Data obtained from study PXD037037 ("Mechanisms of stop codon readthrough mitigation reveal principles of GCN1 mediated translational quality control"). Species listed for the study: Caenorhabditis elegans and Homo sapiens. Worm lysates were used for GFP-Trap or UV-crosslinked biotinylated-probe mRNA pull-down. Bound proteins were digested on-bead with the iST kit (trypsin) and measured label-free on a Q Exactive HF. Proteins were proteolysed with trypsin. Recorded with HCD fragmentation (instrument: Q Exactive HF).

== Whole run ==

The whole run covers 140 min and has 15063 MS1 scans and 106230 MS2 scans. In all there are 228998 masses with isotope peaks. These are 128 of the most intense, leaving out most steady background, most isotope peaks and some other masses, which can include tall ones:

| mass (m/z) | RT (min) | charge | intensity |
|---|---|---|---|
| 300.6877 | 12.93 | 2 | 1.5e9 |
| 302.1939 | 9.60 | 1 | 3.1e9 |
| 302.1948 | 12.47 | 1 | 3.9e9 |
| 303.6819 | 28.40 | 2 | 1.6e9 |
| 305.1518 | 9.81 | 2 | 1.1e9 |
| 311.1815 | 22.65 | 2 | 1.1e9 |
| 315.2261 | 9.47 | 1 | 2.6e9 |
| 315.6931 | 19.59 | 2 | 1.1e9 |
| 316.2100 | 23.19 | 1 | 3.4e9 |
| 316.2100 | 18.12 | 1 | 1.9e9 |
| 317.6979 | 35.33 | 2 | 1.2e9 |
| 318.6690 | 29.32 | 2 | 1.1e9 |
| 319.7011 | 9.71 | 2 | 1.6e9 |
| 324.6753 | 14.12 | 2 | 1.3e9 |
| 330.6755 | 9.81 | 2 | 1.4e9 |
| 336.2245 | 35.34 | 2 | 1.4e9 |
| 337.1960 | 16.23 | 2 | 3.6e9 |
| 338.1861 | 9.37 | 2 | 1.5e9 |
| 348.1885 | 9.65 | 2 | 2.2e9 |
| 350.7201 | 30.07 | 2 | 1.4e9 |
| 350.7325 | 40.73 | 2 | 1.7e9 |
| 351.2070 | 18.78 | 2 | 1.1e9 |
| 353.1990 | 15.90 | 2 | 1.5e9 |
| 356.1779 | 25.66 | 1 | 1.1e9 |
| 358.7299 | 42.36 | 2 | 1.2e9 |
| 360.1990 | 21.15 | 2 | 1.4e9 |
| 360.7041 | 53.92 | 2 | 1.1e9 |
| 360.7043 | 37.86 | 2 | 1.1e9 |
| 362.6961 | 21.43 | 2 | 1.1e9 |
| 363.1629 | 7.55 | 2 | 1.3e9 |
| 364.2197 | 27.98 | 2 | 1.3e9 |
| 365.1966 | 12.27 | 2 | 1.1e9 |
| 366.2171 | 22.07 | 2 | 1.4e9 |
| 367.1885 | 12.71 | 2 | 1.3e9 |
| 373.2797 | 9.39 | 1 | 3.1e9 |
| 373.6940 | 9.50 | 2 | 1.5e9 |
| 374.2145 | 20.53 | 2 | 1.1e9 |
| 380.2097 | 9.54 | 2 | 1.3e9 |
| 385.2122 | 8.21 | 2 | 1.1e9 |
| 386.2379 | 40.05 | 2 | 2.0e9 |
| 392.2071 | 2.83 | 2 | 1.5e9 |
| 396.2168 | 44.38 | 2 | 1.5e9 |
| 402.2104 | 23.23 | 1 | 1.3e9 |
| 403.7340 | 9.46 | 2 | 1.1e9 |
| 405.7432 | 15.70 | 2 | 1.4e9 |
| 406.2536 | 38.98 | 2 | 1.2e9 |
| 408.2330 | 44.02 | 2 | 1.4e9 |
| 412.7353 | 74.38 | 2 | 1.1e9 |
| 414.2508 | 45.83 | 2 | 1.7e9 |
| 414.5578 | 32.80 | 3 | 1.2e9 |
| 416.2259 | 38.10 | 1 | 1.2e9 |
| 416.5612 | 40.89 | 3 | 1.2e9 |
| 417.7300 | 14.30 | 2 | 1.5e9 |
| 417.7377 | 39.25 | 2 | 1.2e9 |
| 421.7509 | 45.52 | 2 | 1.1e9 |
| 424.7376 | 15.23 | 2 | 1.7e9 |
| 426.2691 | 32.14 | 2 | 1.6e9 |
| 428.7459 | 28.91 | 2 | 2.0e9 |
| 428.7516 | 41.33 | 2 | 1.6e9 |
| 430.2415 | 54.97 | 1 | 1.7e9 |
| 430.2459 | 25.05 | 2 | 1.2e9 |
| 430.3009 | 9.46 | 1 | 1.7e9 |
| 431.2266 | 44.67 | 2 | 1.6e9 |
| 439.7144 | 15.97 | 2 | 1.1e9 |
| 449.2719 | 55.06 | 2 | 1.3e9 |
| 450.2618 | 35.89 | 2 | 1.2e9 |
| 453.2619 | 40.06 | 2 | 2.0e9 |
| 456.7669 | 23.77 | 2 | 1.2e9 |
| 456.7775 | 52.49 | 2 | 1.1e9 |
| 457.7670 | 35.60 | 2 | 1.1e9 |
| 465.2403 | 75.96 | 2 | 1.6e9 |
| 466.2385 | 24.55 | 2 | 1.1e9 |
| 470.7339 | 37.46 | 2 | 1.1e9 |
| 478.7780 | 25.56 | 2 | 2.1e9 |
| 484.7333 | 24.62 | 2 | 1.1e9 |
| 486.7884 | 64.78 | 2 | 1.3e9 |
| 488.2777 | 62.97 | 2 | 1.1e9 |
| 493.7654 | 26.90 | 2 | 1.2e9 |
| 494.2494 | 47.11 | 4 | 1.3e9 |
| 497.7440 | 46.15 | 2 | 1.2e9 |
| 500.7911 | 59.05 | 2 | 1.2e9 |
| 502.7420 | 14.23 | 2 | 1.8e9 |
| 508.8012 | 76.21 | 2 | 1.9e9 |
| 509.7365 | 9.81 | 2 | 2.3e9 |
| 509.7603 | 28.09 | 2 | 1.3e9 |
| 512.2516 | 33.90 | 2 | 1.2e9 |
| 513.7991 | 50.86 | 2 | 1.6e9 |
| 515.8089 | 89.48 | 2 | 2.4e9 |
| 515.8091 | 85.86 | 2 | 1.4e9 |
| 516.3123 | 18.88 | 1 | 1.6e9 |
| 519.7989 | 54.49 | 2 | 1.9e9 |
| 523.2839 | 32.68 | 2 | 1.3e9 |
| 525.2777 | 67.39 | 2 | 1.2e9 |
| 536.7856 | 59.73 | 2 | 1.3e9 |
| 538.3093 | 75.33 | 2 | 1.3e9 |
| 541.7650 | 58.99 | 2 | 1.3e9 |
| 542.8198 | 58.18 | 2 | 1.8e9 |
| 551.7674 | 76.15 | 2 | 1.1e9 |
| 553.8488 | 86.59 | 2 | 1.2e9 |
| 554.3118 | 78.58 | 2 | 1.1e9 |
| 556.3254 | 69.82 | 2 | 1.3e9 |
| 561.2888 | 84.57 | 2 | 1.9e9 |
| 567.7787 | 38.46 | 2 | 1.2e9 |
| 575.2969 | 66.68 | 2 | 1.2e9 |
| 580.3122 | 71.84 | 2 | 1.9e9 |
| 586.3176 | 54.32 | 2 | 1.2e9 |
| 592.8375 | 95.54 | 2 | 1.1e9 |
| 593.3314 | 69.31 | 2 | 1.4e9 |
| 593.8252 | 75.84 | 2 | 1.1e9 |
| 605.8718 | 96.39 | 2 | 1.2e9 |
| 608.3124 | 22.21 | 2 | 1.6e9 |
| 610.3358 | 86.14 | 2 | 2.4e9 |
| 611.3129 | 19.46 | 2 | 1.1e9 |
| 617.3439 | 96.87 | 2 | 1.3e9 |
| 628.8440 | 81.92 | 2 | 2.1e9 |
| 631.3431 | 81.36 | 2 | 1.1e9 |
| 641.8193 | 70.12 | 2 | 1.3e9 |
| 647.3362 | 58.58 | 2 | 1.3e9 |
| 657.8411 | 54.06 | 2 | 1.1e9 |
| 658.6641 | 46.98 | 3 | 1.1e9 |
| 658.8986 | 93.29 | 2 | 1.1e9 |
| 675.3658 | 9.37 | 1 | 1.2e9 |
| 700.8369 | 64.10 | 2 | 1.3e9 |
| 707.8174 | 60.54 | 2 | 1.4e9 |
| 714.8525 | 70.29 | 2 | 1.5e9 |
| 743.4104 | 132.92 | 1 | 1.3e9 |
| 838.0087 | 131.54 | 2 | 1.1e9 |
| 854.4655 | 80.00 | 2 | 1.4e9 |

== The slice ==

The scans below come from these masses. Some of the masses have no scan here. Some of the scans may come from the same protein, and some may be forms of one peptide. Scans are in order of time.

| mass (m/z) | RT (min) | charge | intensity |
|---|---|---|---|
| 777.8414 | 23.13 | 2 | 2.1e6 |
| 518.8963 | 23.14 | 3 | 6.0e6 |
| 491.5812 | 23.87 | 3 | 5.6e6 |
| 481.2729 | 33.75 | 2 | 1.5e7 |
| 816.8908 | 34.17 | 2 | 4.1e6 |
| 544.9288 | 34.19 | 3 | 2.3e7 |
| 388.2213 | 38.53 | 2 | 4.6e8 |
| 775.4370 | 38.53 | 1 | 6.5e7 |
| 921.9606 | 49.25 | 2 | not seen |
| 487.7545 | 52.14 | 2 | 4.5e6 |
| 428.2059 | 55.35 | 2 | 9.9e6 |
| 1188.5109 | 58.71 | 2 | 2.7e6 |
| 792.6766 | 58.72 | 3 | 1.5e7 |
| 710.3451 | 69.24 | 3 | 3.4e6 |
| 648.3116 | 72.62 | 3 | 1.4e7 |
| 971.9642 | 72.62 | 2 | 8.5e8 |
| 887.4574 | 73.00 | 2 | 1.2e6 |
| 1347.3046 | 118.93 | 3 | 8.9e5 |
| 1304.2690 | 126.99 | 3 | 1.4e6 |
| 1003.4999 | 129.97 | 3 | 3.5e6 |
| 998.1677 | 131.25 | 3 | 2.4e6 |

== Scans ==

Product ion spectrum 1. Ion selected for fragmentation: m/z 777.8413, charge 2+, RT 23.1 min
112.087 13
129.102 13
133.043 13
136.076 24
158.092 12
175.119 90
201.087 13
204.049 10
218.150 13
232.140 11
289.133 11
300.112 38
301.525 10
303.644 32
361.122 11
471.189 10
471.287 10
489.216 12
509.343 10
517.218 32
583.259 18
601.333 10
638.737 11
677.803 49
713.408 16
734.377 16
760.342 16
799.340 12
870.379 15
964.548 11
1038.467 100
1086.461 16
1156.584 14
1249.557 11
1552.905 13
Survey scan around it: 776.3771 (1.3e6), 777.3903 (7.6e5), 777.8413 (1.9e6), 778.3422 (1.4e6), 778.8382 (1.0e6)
Interpretation: AEC[Carbamidomethyl]RPAASENYMR (confident)
Protein: General transcription factor IIF subunit 2 (GTF2F2, P13984, Homo sapiens)
Interpreted peaks: {"imm. R-NH3": 112.087, "imm. C(cam)": 133.043, "imm. Y": 136.076, "y1-NH3": 158.092, "y1": 175.119, "b2": 201.087, "y2-NH3": 289.133, "b3": 361.122, "b4": 517.218, "y4": 583.259, "y11 2+": 677.803, "y6": 799.340, "y7": 870.379, "y9": 1038.467, "b10": 1086.461}

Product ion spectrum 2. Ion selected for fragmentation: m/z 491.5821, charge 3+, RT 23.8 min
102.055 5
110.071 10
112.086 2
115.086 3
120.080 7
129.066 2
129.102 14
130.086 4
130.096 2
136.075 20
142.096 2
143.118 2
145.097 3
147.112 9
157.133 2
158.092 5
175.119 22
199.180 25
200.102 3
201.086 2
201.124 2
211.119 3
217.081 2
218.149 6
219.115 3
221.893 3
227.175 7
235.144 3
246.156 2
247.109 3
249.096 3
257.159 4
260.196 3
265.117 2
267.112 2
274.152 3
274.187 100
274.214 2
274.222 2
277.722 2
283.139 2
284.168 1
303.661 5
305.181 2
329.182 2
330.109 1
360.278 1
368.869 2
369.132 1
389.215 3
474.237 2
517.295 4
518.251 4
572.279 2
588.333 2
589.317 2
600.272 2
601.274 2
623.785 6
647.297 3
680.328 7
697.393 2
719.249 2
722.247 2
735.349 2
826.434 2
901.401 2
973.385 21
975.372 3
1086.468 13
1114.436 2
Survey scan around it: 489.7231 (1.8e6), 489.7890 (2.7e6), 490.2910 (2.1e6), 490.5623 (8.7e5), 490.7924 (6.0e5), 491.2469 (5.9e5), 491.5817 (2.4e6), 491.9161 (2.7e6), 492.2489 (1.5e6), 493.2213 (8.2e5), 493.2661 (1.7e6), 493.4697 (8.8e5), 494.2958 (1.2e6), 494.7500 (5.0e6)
Interpretation: ILARENEEEDVR (confident)
Protein: Isoform 3 of Pericentriolar material 1 protein (PCM1, Q15154-3, Homo sapiens)
Interpreted peaks: {"imm. E": 102.055, "imm. R-NH3": 112.086, "y1-NH3": 158.092, "y1": 175.119, "a2": 199.180, "b2": 227.175, "y2-NH3": 257.159, "y2": 274.187, "y3": 389.215, "y4": 518.251, "b10 2+": 600.272, "y10 2+": 623.785, "y5": 647.297, "y11 2+": 680.328, "b6": 697.393, "b7": 826.434}

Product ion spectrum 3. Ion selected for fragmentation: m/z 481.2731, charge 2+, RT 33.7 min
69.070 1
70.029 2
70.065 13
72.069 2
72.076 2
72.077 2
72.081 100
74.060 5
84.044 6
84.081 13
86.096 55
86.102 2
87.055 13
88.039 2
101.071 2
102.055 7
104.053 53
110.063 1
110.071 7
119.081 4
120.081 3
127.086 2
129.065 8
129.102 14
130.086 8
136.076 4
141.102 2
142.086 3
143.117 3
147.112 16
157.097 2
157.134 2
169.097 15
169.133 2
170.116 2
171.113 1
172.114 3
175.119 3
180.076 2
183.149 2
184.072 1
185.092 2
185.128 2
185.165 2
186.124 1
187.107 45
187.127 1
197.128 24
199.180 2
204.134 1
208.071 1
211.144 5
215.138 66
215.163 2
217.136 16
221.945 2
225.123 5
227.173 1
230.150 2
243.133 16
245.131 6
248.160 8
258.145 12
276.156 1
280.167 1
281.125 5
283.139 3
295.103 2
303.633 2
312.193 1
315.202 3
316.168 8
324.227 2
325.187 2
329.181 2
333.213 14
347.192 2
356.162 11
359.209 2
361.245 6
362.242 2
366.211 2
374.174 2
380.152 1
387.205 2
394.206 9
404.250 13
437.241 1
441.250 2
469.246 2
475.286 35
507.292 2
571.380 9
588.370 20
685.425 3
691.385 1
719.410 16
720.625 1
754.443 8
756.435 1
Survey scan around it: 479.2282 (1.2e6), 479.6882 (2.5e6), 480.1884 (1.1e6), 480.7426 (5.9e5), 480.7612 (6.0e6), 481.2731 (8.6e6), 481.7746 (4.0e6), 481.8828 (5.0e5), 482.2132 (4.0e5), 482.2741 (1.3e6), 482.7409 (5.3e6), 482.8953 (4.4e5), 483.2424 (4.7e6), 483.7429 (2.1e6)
Interpretation: EIMLAAK[Carboxymethyl]K (likely)
Protein: Cytochrome c oxidase subunit 5B, mitochondrial (COX5B, P10606, Homo sapiens), if the peptide is right
Interpreted peaks: {"imm. E-H2O": 84.044, "imm. K-NH3": 84.081, "imm. L/I": 86.096, "a1": 102.055, "imm. M": 104.053, "y1-H2O": 129.102, "y1-NH3": 130.086, "y1": 147.112, "internal-LA-CO": 157.134, "internal-LA": 185.128, "a2": 215.138, "internal-IM-CO": 217.136, "b2-H2O": 225.123, "internal-AK[Carboxymethyl]-CO": 230.150, "b2": 243.133, "internal-IM": 245.131, "internal-AK[Carboxymethyl]": 258.145, "y2-H2O": 315.202, "internal-MLA": 316.168, "internal-AAK[Carboxymethyl]": 329.181, "y2": 333.213, "b3-H2O": 356.162, "b3": 374.174, "internal-MLAA": 387.205, "y3": 404.250, "b4-H2O": 469.246, "y4": 475.286, "y5": 588.370, "y6": 719.410}

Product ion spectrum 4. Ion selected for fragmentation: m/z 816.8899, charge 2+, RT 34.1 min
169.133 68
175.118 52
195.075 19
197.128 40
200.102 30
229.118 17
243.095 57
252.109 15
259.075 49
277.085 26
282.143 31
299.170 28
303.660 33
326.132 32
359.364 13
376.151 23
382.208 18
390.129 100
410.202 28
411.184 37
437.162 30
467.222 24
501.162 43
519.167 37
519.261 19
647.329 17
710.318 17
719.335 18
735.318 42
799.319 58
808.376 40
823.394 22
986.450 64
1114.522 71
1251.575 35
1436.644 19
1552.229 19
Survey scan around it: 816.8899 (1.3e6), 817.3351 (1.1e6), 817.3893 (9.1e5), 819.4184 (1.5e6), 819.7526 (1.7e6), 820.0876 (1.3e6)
Interpretation: PVANHQYNIEYER (confident)
Protein: General transcription factor IIF subunit 2 (GTF2F2, P13984, Homo sapiens)
Interpreted peaks: {"a2": 169.133, "y1": 175.118, "b2": 197.128, "b4": 382.208, "y3": 467.222, "b5": 519.261, "b6": 647.329, "y11-NH3 2+": 710.318, "precursor-NH3 2+": 808.376, "y6": 823.394, "y7": 986.450, "y8": 1114.522, "y9": 1251.575, "y11": 1436.644}

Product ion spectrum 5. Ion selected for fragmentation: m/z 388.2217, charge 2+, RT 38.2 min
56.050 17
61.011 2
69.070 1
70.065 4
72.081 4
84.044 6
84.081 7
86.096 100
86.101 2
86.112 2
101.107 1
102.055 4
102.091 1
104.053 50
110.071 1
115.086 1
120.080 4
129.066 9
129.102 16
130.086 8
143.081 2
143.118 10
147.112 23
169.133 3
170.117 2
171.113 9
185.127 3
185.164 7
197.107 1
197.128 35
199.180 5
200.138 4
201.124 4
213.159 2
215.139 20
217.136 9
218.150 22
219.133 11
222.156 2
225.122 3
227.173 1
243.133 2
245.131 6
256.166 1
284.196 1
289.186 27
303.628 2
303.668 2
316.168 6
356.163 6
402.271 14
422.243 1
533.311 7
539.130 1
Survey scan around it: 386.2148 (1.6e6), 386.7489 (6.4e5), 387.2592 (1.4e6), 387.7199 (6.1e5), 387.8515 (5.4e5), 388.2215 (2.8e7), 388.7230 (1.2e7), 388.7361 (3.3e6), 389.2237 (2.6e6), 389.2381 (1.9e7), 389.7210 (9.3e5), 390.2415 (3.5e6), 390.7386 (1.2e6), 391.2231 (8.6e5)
Interpretation: EIMLAAK (confident)
Protein: Cytochrome c oxidase subunit 5B, mitochondrial (COX5B, P10606, Homo sapiens)
Interpreted peaks: {"imm. E-H2O": 84.044, "imm. K-NH3": 84.081, "imm. L/I": 86.096, "imm. K": 101.107, "a1": 102.055, "imm. M": 104.053, "internal-AA-CO": 115.086, "y1-H2O": 129.102, "y1-NH3": 130.086, "internal-AA": 143.081, "y1": 147.112, "internal-LA": 185.127, "y2-H2O": 200.138, "y2-NH3": 201.124, "a2": 215.139, "internal-IM-CO": 217.136, "y2": 218.150, "b2-H2O": 225.122, "b2": 243.133, "internal-IM": 245.131, "internal-LAA": 256.166, "y3": 289.186, "internal-MLA": 316.168, "b3-H2O": 356.163, "y4": 402.271, "y5": 533.311}

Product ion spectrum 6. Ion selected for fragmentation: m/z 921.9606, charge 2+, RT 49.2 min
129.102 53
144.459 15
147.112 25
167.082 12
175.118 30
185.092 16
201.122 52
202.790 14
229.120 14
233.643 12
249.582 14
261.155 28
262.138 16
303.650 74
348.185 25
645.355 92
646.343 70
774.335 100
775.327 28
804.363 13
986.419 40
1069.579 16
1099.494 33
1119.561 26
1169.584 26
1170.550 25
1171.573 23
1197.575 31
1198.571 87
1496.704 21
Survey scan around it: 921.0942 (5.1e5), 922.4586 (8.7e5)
Interpretation: GASGTREDPN[Deamidated]LVPSISNK (probable)
Protein: Cytochrome c oxidase subunit 5B, mitochondrial (COX5B, P10606, Homo sapiens)
Interpreted peaks: {"y1-H2O": 129.102, "y1": 147.112, "internal-PS-H2O": 167.082, "internal-PS": 185.092, "internal-SI": 201.122, "internal-N[Deamidated]L": 229.120, "y2": 261.155, "y3": 348.185, "y6": 645.355, "b8": 774.335, "b10": 986.419, "y10": 1069.579, "b11": 1099.494, "b12": 1198.571}

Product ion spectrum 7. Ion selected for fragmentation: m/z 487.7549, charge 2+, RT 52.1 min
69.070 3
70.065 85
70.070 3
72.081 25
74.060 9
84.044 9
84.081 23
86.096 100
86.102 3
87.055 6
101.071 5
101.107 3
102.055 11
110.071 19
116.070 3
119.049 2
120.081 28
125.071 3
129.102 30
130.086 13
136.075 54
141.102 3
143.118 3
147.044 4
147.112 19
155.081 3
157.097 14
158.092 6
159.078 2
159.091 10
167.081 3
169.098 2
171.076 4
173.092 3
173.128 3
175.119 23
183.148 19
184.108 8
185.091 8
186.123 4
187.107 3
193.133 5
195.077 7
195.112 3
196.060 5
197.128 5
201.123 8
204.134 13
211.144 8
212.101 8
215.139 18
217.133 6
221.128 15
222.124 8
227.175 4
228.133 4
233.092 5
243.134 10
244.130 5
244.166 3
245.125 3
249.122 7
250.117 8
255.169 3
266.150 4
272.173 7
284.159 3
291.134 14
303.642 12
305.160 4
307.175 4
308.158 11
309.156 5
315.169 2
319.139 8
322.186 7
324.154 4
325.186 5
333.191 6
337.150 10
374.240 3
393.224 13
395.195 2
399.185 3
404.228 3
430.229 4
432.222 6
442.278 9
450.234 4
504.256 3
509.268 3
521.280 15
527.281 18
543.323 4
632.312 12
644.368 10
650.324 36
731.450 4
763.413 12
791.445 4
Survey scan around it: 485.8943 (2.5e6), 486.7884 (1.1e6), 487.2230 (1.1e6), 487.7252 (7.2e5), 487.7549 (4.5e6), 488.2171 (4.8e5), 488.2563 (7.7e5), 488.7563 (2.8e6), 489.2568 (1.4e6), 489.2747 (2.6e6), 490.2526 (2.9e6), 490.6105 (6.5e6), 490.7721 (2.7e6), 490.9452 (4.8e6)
Interpretation: NPLEQAFR (confident)
Protein: Fatty acyl-CoA reductase 1 (FAR1, Q8WVX9, Homo sapiens)
Interpreted peaks: {"imm. P": 70.065, "imm. E-H2O": 84.044, "imm. L/I": 86.096, "a1": 87.055, "imm. Q": 101.071, "imm. E": 102.055, "imm. F": 120.081, "y1-NH3": 158.092, "y1": 175.119, "a2": 184.108, "b2-NH3": 195.077, "b2": 212.101, "y2-NH3": 305.160, "b3-H2O": 307.175, "b3-NH3": 308.158, "y2": 322.186, "b3": 325.186, "y3": 393.224, "y4-NH3": 504.256, "y4": 521.280, "y5-H2O": 632.312, "y5": 650.324, "y6": 763.413}

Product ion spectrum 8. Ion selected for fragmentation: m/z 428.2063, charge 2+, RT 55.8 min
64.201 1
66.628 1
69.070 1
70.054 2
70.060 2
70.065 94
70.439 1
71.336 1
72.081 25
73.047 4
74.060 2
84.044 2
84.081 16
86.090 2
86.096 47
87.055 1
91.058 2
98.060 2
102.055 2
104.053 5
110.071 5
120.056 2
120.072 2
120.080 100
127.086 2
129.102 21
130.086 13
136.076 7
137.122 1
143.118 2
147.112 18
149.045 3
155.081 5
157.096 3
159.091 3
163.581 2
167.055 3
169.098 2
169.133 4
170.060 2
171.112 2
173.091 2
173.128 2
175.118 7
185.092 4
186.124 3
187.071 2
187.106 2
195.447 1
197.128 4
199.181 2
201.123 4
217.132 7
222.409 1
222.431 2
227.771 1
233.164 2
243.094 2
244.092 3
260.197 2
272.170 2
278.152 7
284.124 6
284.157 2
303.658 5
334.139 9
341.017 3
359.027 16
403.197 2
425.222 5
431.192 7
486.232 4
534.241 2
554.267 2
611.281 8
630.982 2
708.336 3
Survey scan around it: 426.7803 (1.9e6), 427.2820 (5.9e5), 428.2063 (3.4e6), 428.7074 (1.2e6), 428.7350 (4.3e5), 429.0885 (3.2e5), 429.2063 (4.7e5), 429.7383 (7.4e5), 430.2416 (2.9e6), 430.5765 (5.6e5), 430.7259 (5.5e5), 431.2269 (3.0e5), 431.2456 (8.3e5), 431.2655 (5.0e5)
Interpretation: FPGEFMK (confident)
Protein: FACT complex subunit SPT16 (SUPT16H, Q9Y5B9, Homo sapiens)
Interpreted peaks: {"imm. P": 70.065, "imm. E-H2O": 84.044, "imm. K-NH3": 84.081, "imm. E": 102.055, "imm. M": 104.053, "imm. F": 120.080, "internal-PG-CO": 127.086, "y1-H2O": 129.102, "y1-NH3": 130.086, "y1": 147.112, "internal-PG": 155.081, "internal-GE": 187.071, "a2": 217.132, "y2": 278.152, "internal-PGE": 284.124, "internal-GEF": 334.139, "a4": 403.197, "y3": 425.222, "b4": 431.192, "y4": 554.267, "y5": 611.281, "y6": 708.336}

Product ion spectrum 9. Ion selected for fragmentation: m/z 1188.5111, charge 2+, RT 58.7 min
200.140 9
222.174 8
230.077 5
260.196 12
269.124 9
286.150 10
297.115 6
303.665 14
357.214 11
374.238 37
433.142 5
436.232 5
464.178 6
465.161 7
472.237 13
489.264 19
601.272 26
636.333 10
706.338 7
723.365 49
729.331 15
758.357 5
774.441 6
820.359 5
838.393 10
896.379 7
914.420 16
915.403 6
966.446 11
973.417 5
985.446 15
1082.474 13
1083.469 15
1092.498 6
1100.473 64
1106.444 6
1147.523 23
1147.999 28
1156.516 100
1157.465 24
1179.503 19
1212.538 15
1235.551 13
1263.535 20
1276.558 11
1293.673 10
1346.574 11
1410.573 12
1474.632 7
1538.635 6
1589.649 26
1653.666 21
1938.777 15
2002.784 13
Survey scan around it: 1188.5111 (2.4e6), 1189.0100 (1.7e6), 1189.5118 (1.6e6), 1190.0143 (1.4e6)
Interpretation: ERWEQGQADYM[Oxidation]GADSFDNIK (confident)
Protein: Glycogenin-1 (GYG1, P46976, Homo sapiens)
Interpreted peaks: {"internal-DN": 230.077, "y2": 260.196, "b2-NH3": 269.124, "b2": 286.150, "y3-NH3": 357.214, "y3": 374.238, "internal-SFDN": 464.178, "internal-DSFD": 465.161, "y4": 489.264, "b4": 601.272, "y5": 636.333, "y6-NH3": 706.338, "y6": 723.365, "b5": 729.331, "y7": 838.393, "y9": 966.446, "b8": 985.446, "b9": 1100.473, "b19-H2O 2+": 1106.444, "precursor-CH4SO 2+": 1156.516, "precursor-H2O 2+": 1179.503, "b10": 1263.535, "y11": 1276.558, "b11-CH4SO": 1346.574, "b11": 1410.573, "b13-CH4SO": 1474.632, "b13": 1538.635, "b14-CH4SO": 1589.649, "b14": 1653.666, "b17-CH4SO": 1938.777, "b17": 2002.784}

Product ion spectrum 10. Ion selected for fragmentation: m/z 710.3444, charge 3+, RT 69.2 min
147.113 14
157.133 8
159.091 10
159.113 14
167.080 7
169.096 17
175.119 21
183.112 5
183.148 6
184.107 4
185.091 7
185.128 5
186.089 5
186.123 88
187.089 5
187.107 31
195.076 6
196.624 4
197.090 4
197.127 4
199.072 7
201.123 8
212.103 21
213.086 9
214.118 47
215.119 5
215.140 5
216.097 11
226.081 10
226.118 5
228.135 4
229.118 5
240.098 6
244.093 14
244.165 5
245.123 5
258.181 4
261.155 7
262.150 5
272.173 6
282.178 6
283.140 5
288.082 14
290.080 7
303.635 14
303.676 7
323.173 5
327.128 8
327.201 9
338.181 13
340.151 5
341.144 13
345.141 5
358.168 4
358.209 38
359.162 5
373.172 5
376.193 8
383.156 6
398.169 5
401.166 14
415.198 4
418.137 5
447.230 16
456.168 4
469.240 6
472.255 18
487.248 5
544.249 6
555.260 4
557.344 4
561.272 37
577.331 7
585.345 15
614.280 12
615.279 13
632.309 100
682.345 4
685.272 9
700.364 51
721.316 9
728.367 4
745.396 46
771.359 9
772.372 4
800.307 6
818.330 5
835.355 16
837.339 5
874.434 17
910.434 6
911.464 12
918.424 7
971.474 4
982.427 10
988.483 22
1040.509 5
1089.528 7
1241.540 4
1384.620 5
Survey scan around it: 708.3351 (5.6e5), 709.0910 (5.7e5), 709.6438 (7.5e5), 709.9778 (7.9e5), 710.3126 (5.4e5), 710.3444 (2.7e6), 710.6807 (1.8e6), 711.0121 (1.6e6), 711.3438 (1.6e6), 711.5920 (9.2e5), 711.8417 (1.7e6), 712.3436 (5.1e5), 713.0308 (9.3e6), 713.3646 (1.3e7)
Interpretation: K[Carboxymethyl]VWLDPNETNEIANANSR (likely)
Protein: Large ribosomal subunit protein eL19 (RPL19, P84098, Homo sapiens), if the peptide is right
Interpreted peaks: {"imm. W": 159.091, "a1": 159.113, "y1": 175.119, "y2-NH3": 245.123, "a2": 258.181, "y2": 262.150, "internal-DPN": 327.128, "internal-PNE": 341.144, "internal-NET": 345.141, "y3-NH3": 359.162, "y3": 376.193, "internal-WLD": 415.198, "y4": 447.230, "internal-DPNE": 456.168, "b3": 472.255, "y5-NH3": 544.249, "a4": 557.344, "y5": 561.272, "b4": 585.345, "y6-NH3": 615.279, "y6": 632.309, "b5-H2O": 682.345, "b5": 700.364, "y7-NH3": 728.367, "y7": 745.396, "y8": 874.434, "b7": 911.464, "y9": 988.483, "b8": 1040.509, "y10": 1089.528, "b11": 1384.620}

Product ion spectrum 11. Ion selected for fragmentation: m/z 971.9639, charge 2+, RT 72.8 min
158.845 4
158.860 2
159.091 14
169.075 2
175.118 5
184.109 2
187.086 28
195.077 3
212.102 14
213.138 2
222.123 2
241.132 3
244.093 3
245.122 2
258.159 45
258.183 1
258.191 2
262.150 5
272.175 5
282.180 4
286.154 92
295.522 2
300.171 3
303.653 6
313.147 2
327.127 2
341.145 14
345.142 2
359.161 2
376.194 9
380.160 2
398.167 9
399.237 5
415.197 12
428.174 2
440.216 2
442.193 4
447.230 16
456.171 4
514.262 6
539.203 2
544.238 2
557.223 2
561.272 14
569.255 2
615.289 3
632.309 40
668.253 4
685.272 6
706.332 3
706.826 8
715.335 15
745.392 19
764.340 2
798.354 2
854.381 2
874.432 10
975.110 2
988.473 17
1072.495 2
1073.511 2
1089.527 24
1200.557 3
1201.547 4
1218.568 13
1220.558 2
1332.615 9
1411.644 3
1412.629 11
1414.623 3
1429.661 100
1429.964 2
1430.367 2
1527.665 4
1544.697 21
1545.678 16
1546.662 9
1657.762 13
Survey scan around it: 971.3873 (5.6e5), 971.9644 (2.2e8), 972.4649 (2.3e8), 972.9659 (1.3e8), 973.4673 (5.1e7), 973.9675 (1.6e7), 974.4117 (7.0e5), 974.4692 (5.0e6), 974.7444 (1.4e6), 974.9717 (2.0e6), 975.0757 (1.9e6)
Interpretation: VWLDPNETNEIANANSR (confident)
Protein: Large ribosomal subunit protein eL19 (RPL19, P84098, Homo sapiens)
Interpreted peaks: {"imm. W": 159.091, "y1": 175.118, "internal-PN-CO": 184.109, "internal-PN": 212.102, "internal-NE": 244.093, "y2-NH3": 245.122, "a2": 258.159, "y2": 262.150, "internal-WL-CO": 272.175, "b2": 286.154, "internal-WL": 300.171, "internal-DPN": 327.127, "internal-PNE": 341.145, "y3-NH3": 359.161, "y3": 376.194, "b3": 399.237, "internal-WLD": 415.197, "internal-PNET": 442.193, "y4": 447.230, "internal-DPNE": 456.171, "b4": 514.262, "y5-NH3": 544.238, "y5": 561.272, "y6-NH3": 615.289, "y6": 632.309, "internal-PNETNE": 685.272, "y13-H2O 2+": 706.332, "y13-NH3 2+": 706.826, "y13 2+": 715.335, "y7": 745.392, "y14-NH3 2+": 764.340, "y8": 874.432, "y9": 988.473, "y10-NH3": 1072.495, "y10": 1089.527, "y11-H2O": 1200.557, "y11-NH3": 1201.547, "y11": 1218.568, "y12": 1332.615, "y13-H2O": 1411.644, "y13-NH3": 1412.629, "y13": 1429.661, "y14-NH3": 1527.665, "y14": 1544.697, "y15": 1657.762}

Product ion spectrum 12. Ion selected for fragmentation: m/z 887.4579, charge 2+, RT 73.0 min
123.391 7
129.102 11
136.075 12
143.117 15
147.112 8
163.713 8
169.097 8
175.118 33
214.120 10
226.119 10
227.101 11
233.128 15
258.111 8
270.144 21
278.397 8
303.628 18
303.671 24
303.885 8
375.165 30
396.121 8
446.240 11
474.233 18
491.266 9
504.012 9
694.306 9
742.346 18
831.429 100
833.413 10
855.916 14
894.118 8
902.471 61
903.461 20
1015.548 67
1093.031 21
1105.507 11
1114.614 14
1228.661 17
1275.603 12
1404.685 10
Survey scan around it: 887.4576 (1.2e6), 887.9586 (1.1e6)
Interpretation: GLDPYNVLAPK[Carboxymethyl]GASGTR (unlikely)
Protein: Cytochrome c oxidase subunit 5B, mitochondrial (COX5B, P10606, Homo sapiens), if the peptide is right
Interpreted peaks: {"imm. Y": 136.075, "a2": 143.117, "internal-AP": 169.097, "y1": 175.118, "internal-NV": 214.120, "internal-PYN": 375.165, "y5-NH3": 474.233, "b7-NH3": 742.346, "y8": 831.429, "y9": 902.471, "y10": 1015.548, "y11": 1114.614, "y12": 1228.661}

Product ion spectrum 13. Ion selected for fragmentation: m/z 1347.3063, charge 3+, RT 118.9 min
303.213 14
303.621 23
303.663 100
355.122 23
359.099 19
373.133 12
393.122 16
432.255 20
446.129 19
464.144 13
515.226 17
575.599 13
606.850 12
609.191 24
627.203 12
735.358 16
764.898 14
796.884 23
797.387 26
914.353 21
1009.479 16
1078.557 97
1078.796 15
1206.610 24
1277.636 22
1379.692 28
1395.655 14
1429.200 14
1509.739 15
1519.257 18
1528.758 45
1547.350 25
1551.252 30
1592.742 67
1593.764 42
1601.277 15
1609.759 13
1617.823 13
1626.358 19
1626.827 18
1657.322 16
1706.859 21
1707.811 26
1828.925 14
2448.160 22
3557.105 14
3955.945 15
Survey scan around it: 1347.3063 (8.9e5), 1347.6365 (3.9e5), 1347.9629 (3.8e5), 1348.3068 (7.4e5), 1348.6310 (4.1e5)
Interpretation: DTC[Carbamidomethyl]SYVNVEDVSGAISHLSLGEIPAM[Oxidation]AQPFVSSEERK at M+1 (likely); or DTC[Carbamidomethyl]SYVNVEDVSGAISHLSLGEIPAM[Oxidation]AQ[Deamidated]PFVSSEERK (unlikely)
Deamidation and a 13C precursor both add about 1 Da.
Protein: a variant or close relative of Glycogenin-1 (GYG1, P46976, Homo sapiens)
Interpreted peaks under the best match: {"y2": 303.213, "b3-H2O": 359.099, "y3": 432.255, "b4-H2O": 446.129, "b4": 464.144, "internal-PAM[Oxidation]AQ": 515.226, "b5-H2O": 609.191, "b5": 627.203, "y6": 735.358, "y14 2+": 796.884, "y14 2+ iso1": 797.387, "y9": 1078.557, "y10": 1206.610, "y11": 1277.636, "y31 2+": 1657.322, "y32 2+": 1706.859}

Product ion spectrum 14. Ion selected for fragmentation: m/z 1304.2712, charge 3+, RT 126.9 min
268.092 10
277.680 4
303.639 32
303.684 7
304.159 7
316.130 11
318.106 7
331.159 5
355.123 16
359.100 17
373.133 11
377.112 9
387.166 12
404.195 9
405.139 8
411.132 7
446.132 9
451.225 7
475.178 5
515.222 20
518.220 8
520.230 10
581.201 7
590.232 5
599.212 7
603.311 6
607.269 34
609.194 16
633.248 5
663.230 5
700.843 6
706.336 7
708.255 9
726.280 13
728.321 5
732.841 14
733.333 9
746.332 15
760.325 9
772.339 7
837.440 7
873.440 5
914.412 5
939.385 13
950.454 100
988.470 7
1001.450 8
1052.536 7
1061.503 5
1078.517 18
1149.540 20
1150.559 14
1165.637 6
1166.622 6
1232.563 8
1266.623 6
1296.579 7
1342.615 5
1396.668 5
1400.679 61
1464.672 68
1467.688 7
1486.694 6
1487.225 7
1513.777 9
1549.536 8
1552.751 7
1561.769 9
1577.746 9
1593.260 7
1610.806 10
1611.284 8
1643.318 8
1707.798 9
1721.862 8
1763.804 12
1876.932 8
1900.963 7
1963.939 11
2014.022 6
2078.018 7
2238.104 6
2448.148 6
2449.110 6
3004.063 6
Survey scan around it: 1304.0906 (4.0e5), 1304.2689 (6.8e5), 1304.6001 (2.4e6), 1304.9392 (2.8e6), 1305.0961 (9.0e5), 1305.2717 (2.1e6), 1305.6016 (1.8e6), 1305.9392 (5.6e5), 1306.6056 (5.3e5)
Interpretation: DTC[Carbamidomethyl]SYVNVEDVSGAISHLSLGEIPAM[Oxidation]AQPFVSSEER (probable)
Protein: a variant or close relative of Glycogenin-1 (GYG1, P46976, Homo sapiens)
Interpreted peaks: {"y2": 304.159, "internal-PAM[Oxidation]": 316.130, "b3-H2O": 359.100, "b3": 377.112, "internal-PAM[Oxidation]A": 387.166, "internal-C[Carbamidomethyl]SY": 411.132, "b4-H2O": 446.132, "y4": 520.230, "y5-NH3": 590.232, "y5": 607.269, "b5-H2O": 609.194, "y13-CH4SO 2+": 700.843, "y6": 706.336, "b6-H2O": 708.255, "b6": 726.280, "y13 2+": 732.841, "b8": 939.385, "y8": 950.454, "y9-NH3": 1061.503, "y9": 1078.517, "y10": 1149.540, "y11": 1296.579, "y13-CH4SO": 1400.679, "y13": 1464.672, "y28 2+": 1486.694, "y14": 1577.746, "y30 2+": 1593.260, "y16": 1763.804, "y17": 1876.932, "y18": 1963.939}

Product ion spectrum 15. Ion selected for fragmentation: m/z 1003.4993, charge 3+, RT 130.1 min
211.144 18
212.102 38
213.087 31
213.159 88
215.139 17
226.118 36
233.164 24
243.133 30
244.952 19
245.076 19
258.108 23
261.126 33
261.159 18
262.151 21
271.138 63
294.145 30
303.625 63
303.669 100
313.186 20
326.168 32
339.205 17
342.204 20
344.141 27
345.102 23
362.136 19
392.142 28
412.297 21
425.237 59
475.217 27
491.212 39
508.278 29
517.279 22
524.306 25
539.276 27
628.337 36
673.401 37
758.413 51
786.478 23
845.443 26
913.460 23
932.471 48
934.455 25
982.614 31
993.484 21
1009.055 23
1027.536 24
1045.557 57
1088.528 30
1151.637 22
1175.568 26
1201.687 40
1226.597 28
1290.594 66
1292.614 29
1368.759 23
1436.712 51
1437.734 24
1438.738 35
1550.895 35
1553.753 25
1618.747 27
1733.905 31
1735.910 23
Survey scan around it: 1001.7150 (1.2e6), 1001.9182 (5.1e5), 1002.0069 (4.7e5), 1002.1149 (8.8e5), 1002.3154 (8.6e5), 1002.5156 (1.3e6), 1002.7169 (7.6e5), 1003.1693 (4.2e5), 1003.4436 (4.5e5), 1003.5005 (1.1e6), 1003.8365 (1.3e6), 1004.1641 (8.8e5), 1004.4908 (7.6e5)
Interpretation: VLETVFDEVIM[Oxidation]VDVLDSGDSAHLTLM[Oxidation]K (probable)
Protein: Glycogenin-1 (GYG1, P46976, Homo sapiens)
Interpreted peaks: {"b2": 213.159, "y2": 294.145, "b3": 342.204, "internal-DEV": 344.141, "internal-M[Oxidation]VD": 362.136, "internal-FDE": 392.142, "b4-H2O": 425.237, "internal-IM[Oxidation]VD": 475.217, "internal-VFDE": 491.212, "y4": 508.278, "b5-H2O": 524.306, "y6": 758.413, "y10": 1088.528, "y11": 1175.568, "y12-CH4SO": 1226.597, "y12": 1290.594, "b24-H2O 2+": 1292.614, "y14-CH4SO": 1438.738}

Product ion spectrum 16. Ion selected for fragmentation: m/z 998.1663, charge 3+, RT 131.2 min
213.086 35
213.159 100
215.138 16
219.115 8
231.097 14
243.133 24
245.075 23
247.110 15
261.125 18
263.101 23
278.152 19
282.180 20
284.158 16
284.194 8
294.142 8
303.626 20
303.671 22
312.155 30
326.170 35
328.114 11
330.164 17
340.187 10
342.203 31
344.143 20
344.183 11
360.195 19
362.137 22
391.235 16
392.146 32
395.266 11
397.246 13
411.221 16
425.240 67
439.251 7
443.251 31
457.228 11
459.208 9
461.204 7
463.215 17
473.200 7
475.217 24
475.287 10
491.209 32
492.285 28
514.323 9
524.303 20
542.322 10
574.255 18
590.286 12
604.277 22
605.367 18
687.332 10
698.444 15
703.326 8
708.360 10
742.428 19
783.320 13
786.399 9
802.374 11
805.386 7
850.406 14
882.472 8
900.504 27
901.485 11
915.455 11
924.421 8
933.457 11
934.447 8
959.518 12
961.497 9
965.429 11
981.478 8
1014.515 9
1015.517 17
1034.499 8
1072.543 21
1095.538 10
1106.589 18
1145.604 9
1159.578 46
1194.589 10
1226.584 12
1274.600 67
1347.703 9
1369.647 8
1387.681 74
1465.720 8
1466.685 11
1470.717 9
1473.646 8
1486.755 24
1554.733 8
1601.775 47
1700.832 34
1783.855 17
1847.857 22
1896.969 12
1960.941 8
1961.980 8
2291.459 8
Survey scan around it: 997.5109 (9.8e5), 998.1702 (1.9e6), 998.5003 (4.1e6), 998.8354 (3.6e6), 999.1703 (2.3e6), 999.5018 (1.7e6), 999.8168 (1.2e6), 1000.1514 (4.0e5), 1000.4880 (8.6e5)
Relative to scan 15, the neutral mass is about 16.00 Da lighter. Shared peaks include scan 15's b2 and b3. Moved by the same mass: that scan's y2 to 278.152, y4 to 492.285, y6 to 742.428, y10 to 1072.543, y11 to 1159.578.
Interpretation: VLETVFDEVIM[Oxidation]VDVLDSGDSAHLTLMK (confident)
Protein: Glycogenin-1 (GYG1, P46976, Homo sapiens)
Interpreted peaks: {"internal-ET-H2O": 213.086, "b2": 213.159, "internal-LT": 215.138, "internal-M[Oxidation]V-CO": 219.115, "internal-ET": 231.097, "internal-LE": 243.133, "internal-DE": 245.075, "internal-M[Oxidation]V": 247.110, "y2-NH3": 261.125, "internal-FD": 263.101, "y2": 278.152, "internal-ETV-H2O": 312.155, "internal-LET-H2O": 326.170, "internal-ETV": 330.164, "b3": 342.203, "internal-DEV": 344.143, "internal-LET": 344.183, "internal-VIM[Oxidation]": 360.195, "internal-M[Oxidation]VD": 362.137, "y3": 391.235, "internal-FDE": 392.146, "b4-H2O": 425.240, "b4": 443.251, "internal-DEVI": 457.228, "internal-M[Oxidation]VDV": 461.204, "internal-TVFD": 463.215, "internal-IM[Oxidation]VD": 475.217, "internal-VFDE": 491.209, "y4": 492.285, "a5": 514.323, "b5-H2O": 524.303, "b5": 542.322, "y5": 605.367, "y6": 742.428, "b7-H2O": 786.399, "y8-H2O": 882.472, "y8": 900.504, "b8-H2O": 915.455, "b8": 933.457, "b9-H2O": 1014.515, "y9": 1015.517, "y10": 1072.543, "b10": 1145.604, "y11": 1159.578, "y12": 1274.600, "y13": 1387.681, "y14": 1486.755, "y15": 1601.775, "y16": 1700.832, "y17": 1847.857, "y18-CH4SO": 1896.969, "y18": 1960.941}

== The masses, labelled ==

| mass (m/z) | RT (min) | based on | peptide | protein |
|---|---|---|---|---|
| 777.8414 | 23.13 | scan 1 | AEC[Carbamidomethyl]RPAASENYMR | GTF2F2 |
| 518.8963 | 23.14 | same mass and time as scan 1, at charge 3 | AEC[Carbamidomethyl]RPAASENYMR | GTF2F2 |
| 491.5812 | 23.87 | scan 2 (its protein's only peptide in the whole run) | ILARENEEEDVR | PCM1 (rests on one peptide) |
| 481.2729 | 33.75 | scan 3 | EIMLAAK[Carboxymethyl]K (uncertain) | COX5B, if the peptide is right |
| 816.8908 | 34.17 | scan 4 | PVANHQYNIEYER | GTF2F2 |
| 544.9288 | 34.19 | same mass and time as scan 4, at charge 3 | PVANHQYNIEYER | GTF2F2 |
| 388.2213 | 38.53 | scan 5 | EIMLAAK | COX5B |
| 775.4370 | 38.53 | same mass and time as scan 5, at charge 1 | EIMLAAK | COX5B |
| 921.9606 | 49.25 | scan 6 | GASGTREDPN[Deamidated]LVPSISNK | COX5B |
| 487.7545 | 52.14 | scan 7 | NPLEQAFR | FAR1 |
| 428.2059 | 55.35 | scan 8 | FPGEFMK | SUPT16H |
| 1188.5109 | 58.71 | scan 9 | ERWEQGQADYM[Oxidation]GADSFDNIK | GYG1 |
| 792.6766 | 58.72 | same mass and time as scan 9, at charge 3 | ERWEQGQADYM[Oxidation]GADSFDNIK | GYG1 |
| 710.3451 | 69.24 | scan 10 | K[Carboxymethyl]VWLDPNETNEIANANSR (uncertain) | RPL19, if the peptide is right |
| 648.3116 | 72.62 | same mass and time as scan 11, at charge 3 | VWLDPNETNEIANANSR | RPL19 |
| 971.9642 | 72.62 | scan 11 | VWLDPNETNEIANANSR | RPL19 |
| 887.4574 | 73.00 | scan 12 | GLDPYNVLAPK[Carboxymethyl]GASGTR (only a guess) | COX5B, if the peptide is right |
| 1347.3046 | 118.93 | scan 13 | DTC[Carbamidomethyl]SYVNVEDVSGAISHLSLGEIPAM[Oxidation]AQPFVSSEERK at M+1 (uncertain) | a variant or close relative of GYG1 |
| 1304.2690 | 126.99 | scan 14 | DTC[Carbamidomethyl]SYVNVEDVSGAISHLSLGEIPAM[Oxidation]AQPFVSSEER | a variant or close relative of GYG1 |
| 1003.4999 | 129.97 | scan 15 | VLETVFDEVIM[Oxidation]VDVLDSGDSAHLTLM[Oxidation]K | GYG1 |
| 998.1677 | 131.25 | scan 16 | VLETVFDEVIM[Oxidation]VDVLDSGDSAHLTLMK | GYG1 |

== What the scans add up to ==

- Scans 1 and 4: 2 peptides of General transcription factor IIF subunit 2 (GTF2F2, P13984, Homo sapiens). These scans cover residues 114-126 and 155-167 of its 249 residues.
- Scans 5 and 6: 2 peptides of Cytochrome c oxidase subunit 5B, mitochondrial (COX5B, P10606, Homo sapiens). These scans cover residues 50-56 and 69-86 of its 129 residues. Scans 3 and 12 may belong here too.
- Scans 9, 13, 14, 15 and 16: 4 peptides of Glycogenin-1 (GYG1, P46976, Homo sapiens) or of its close relatives.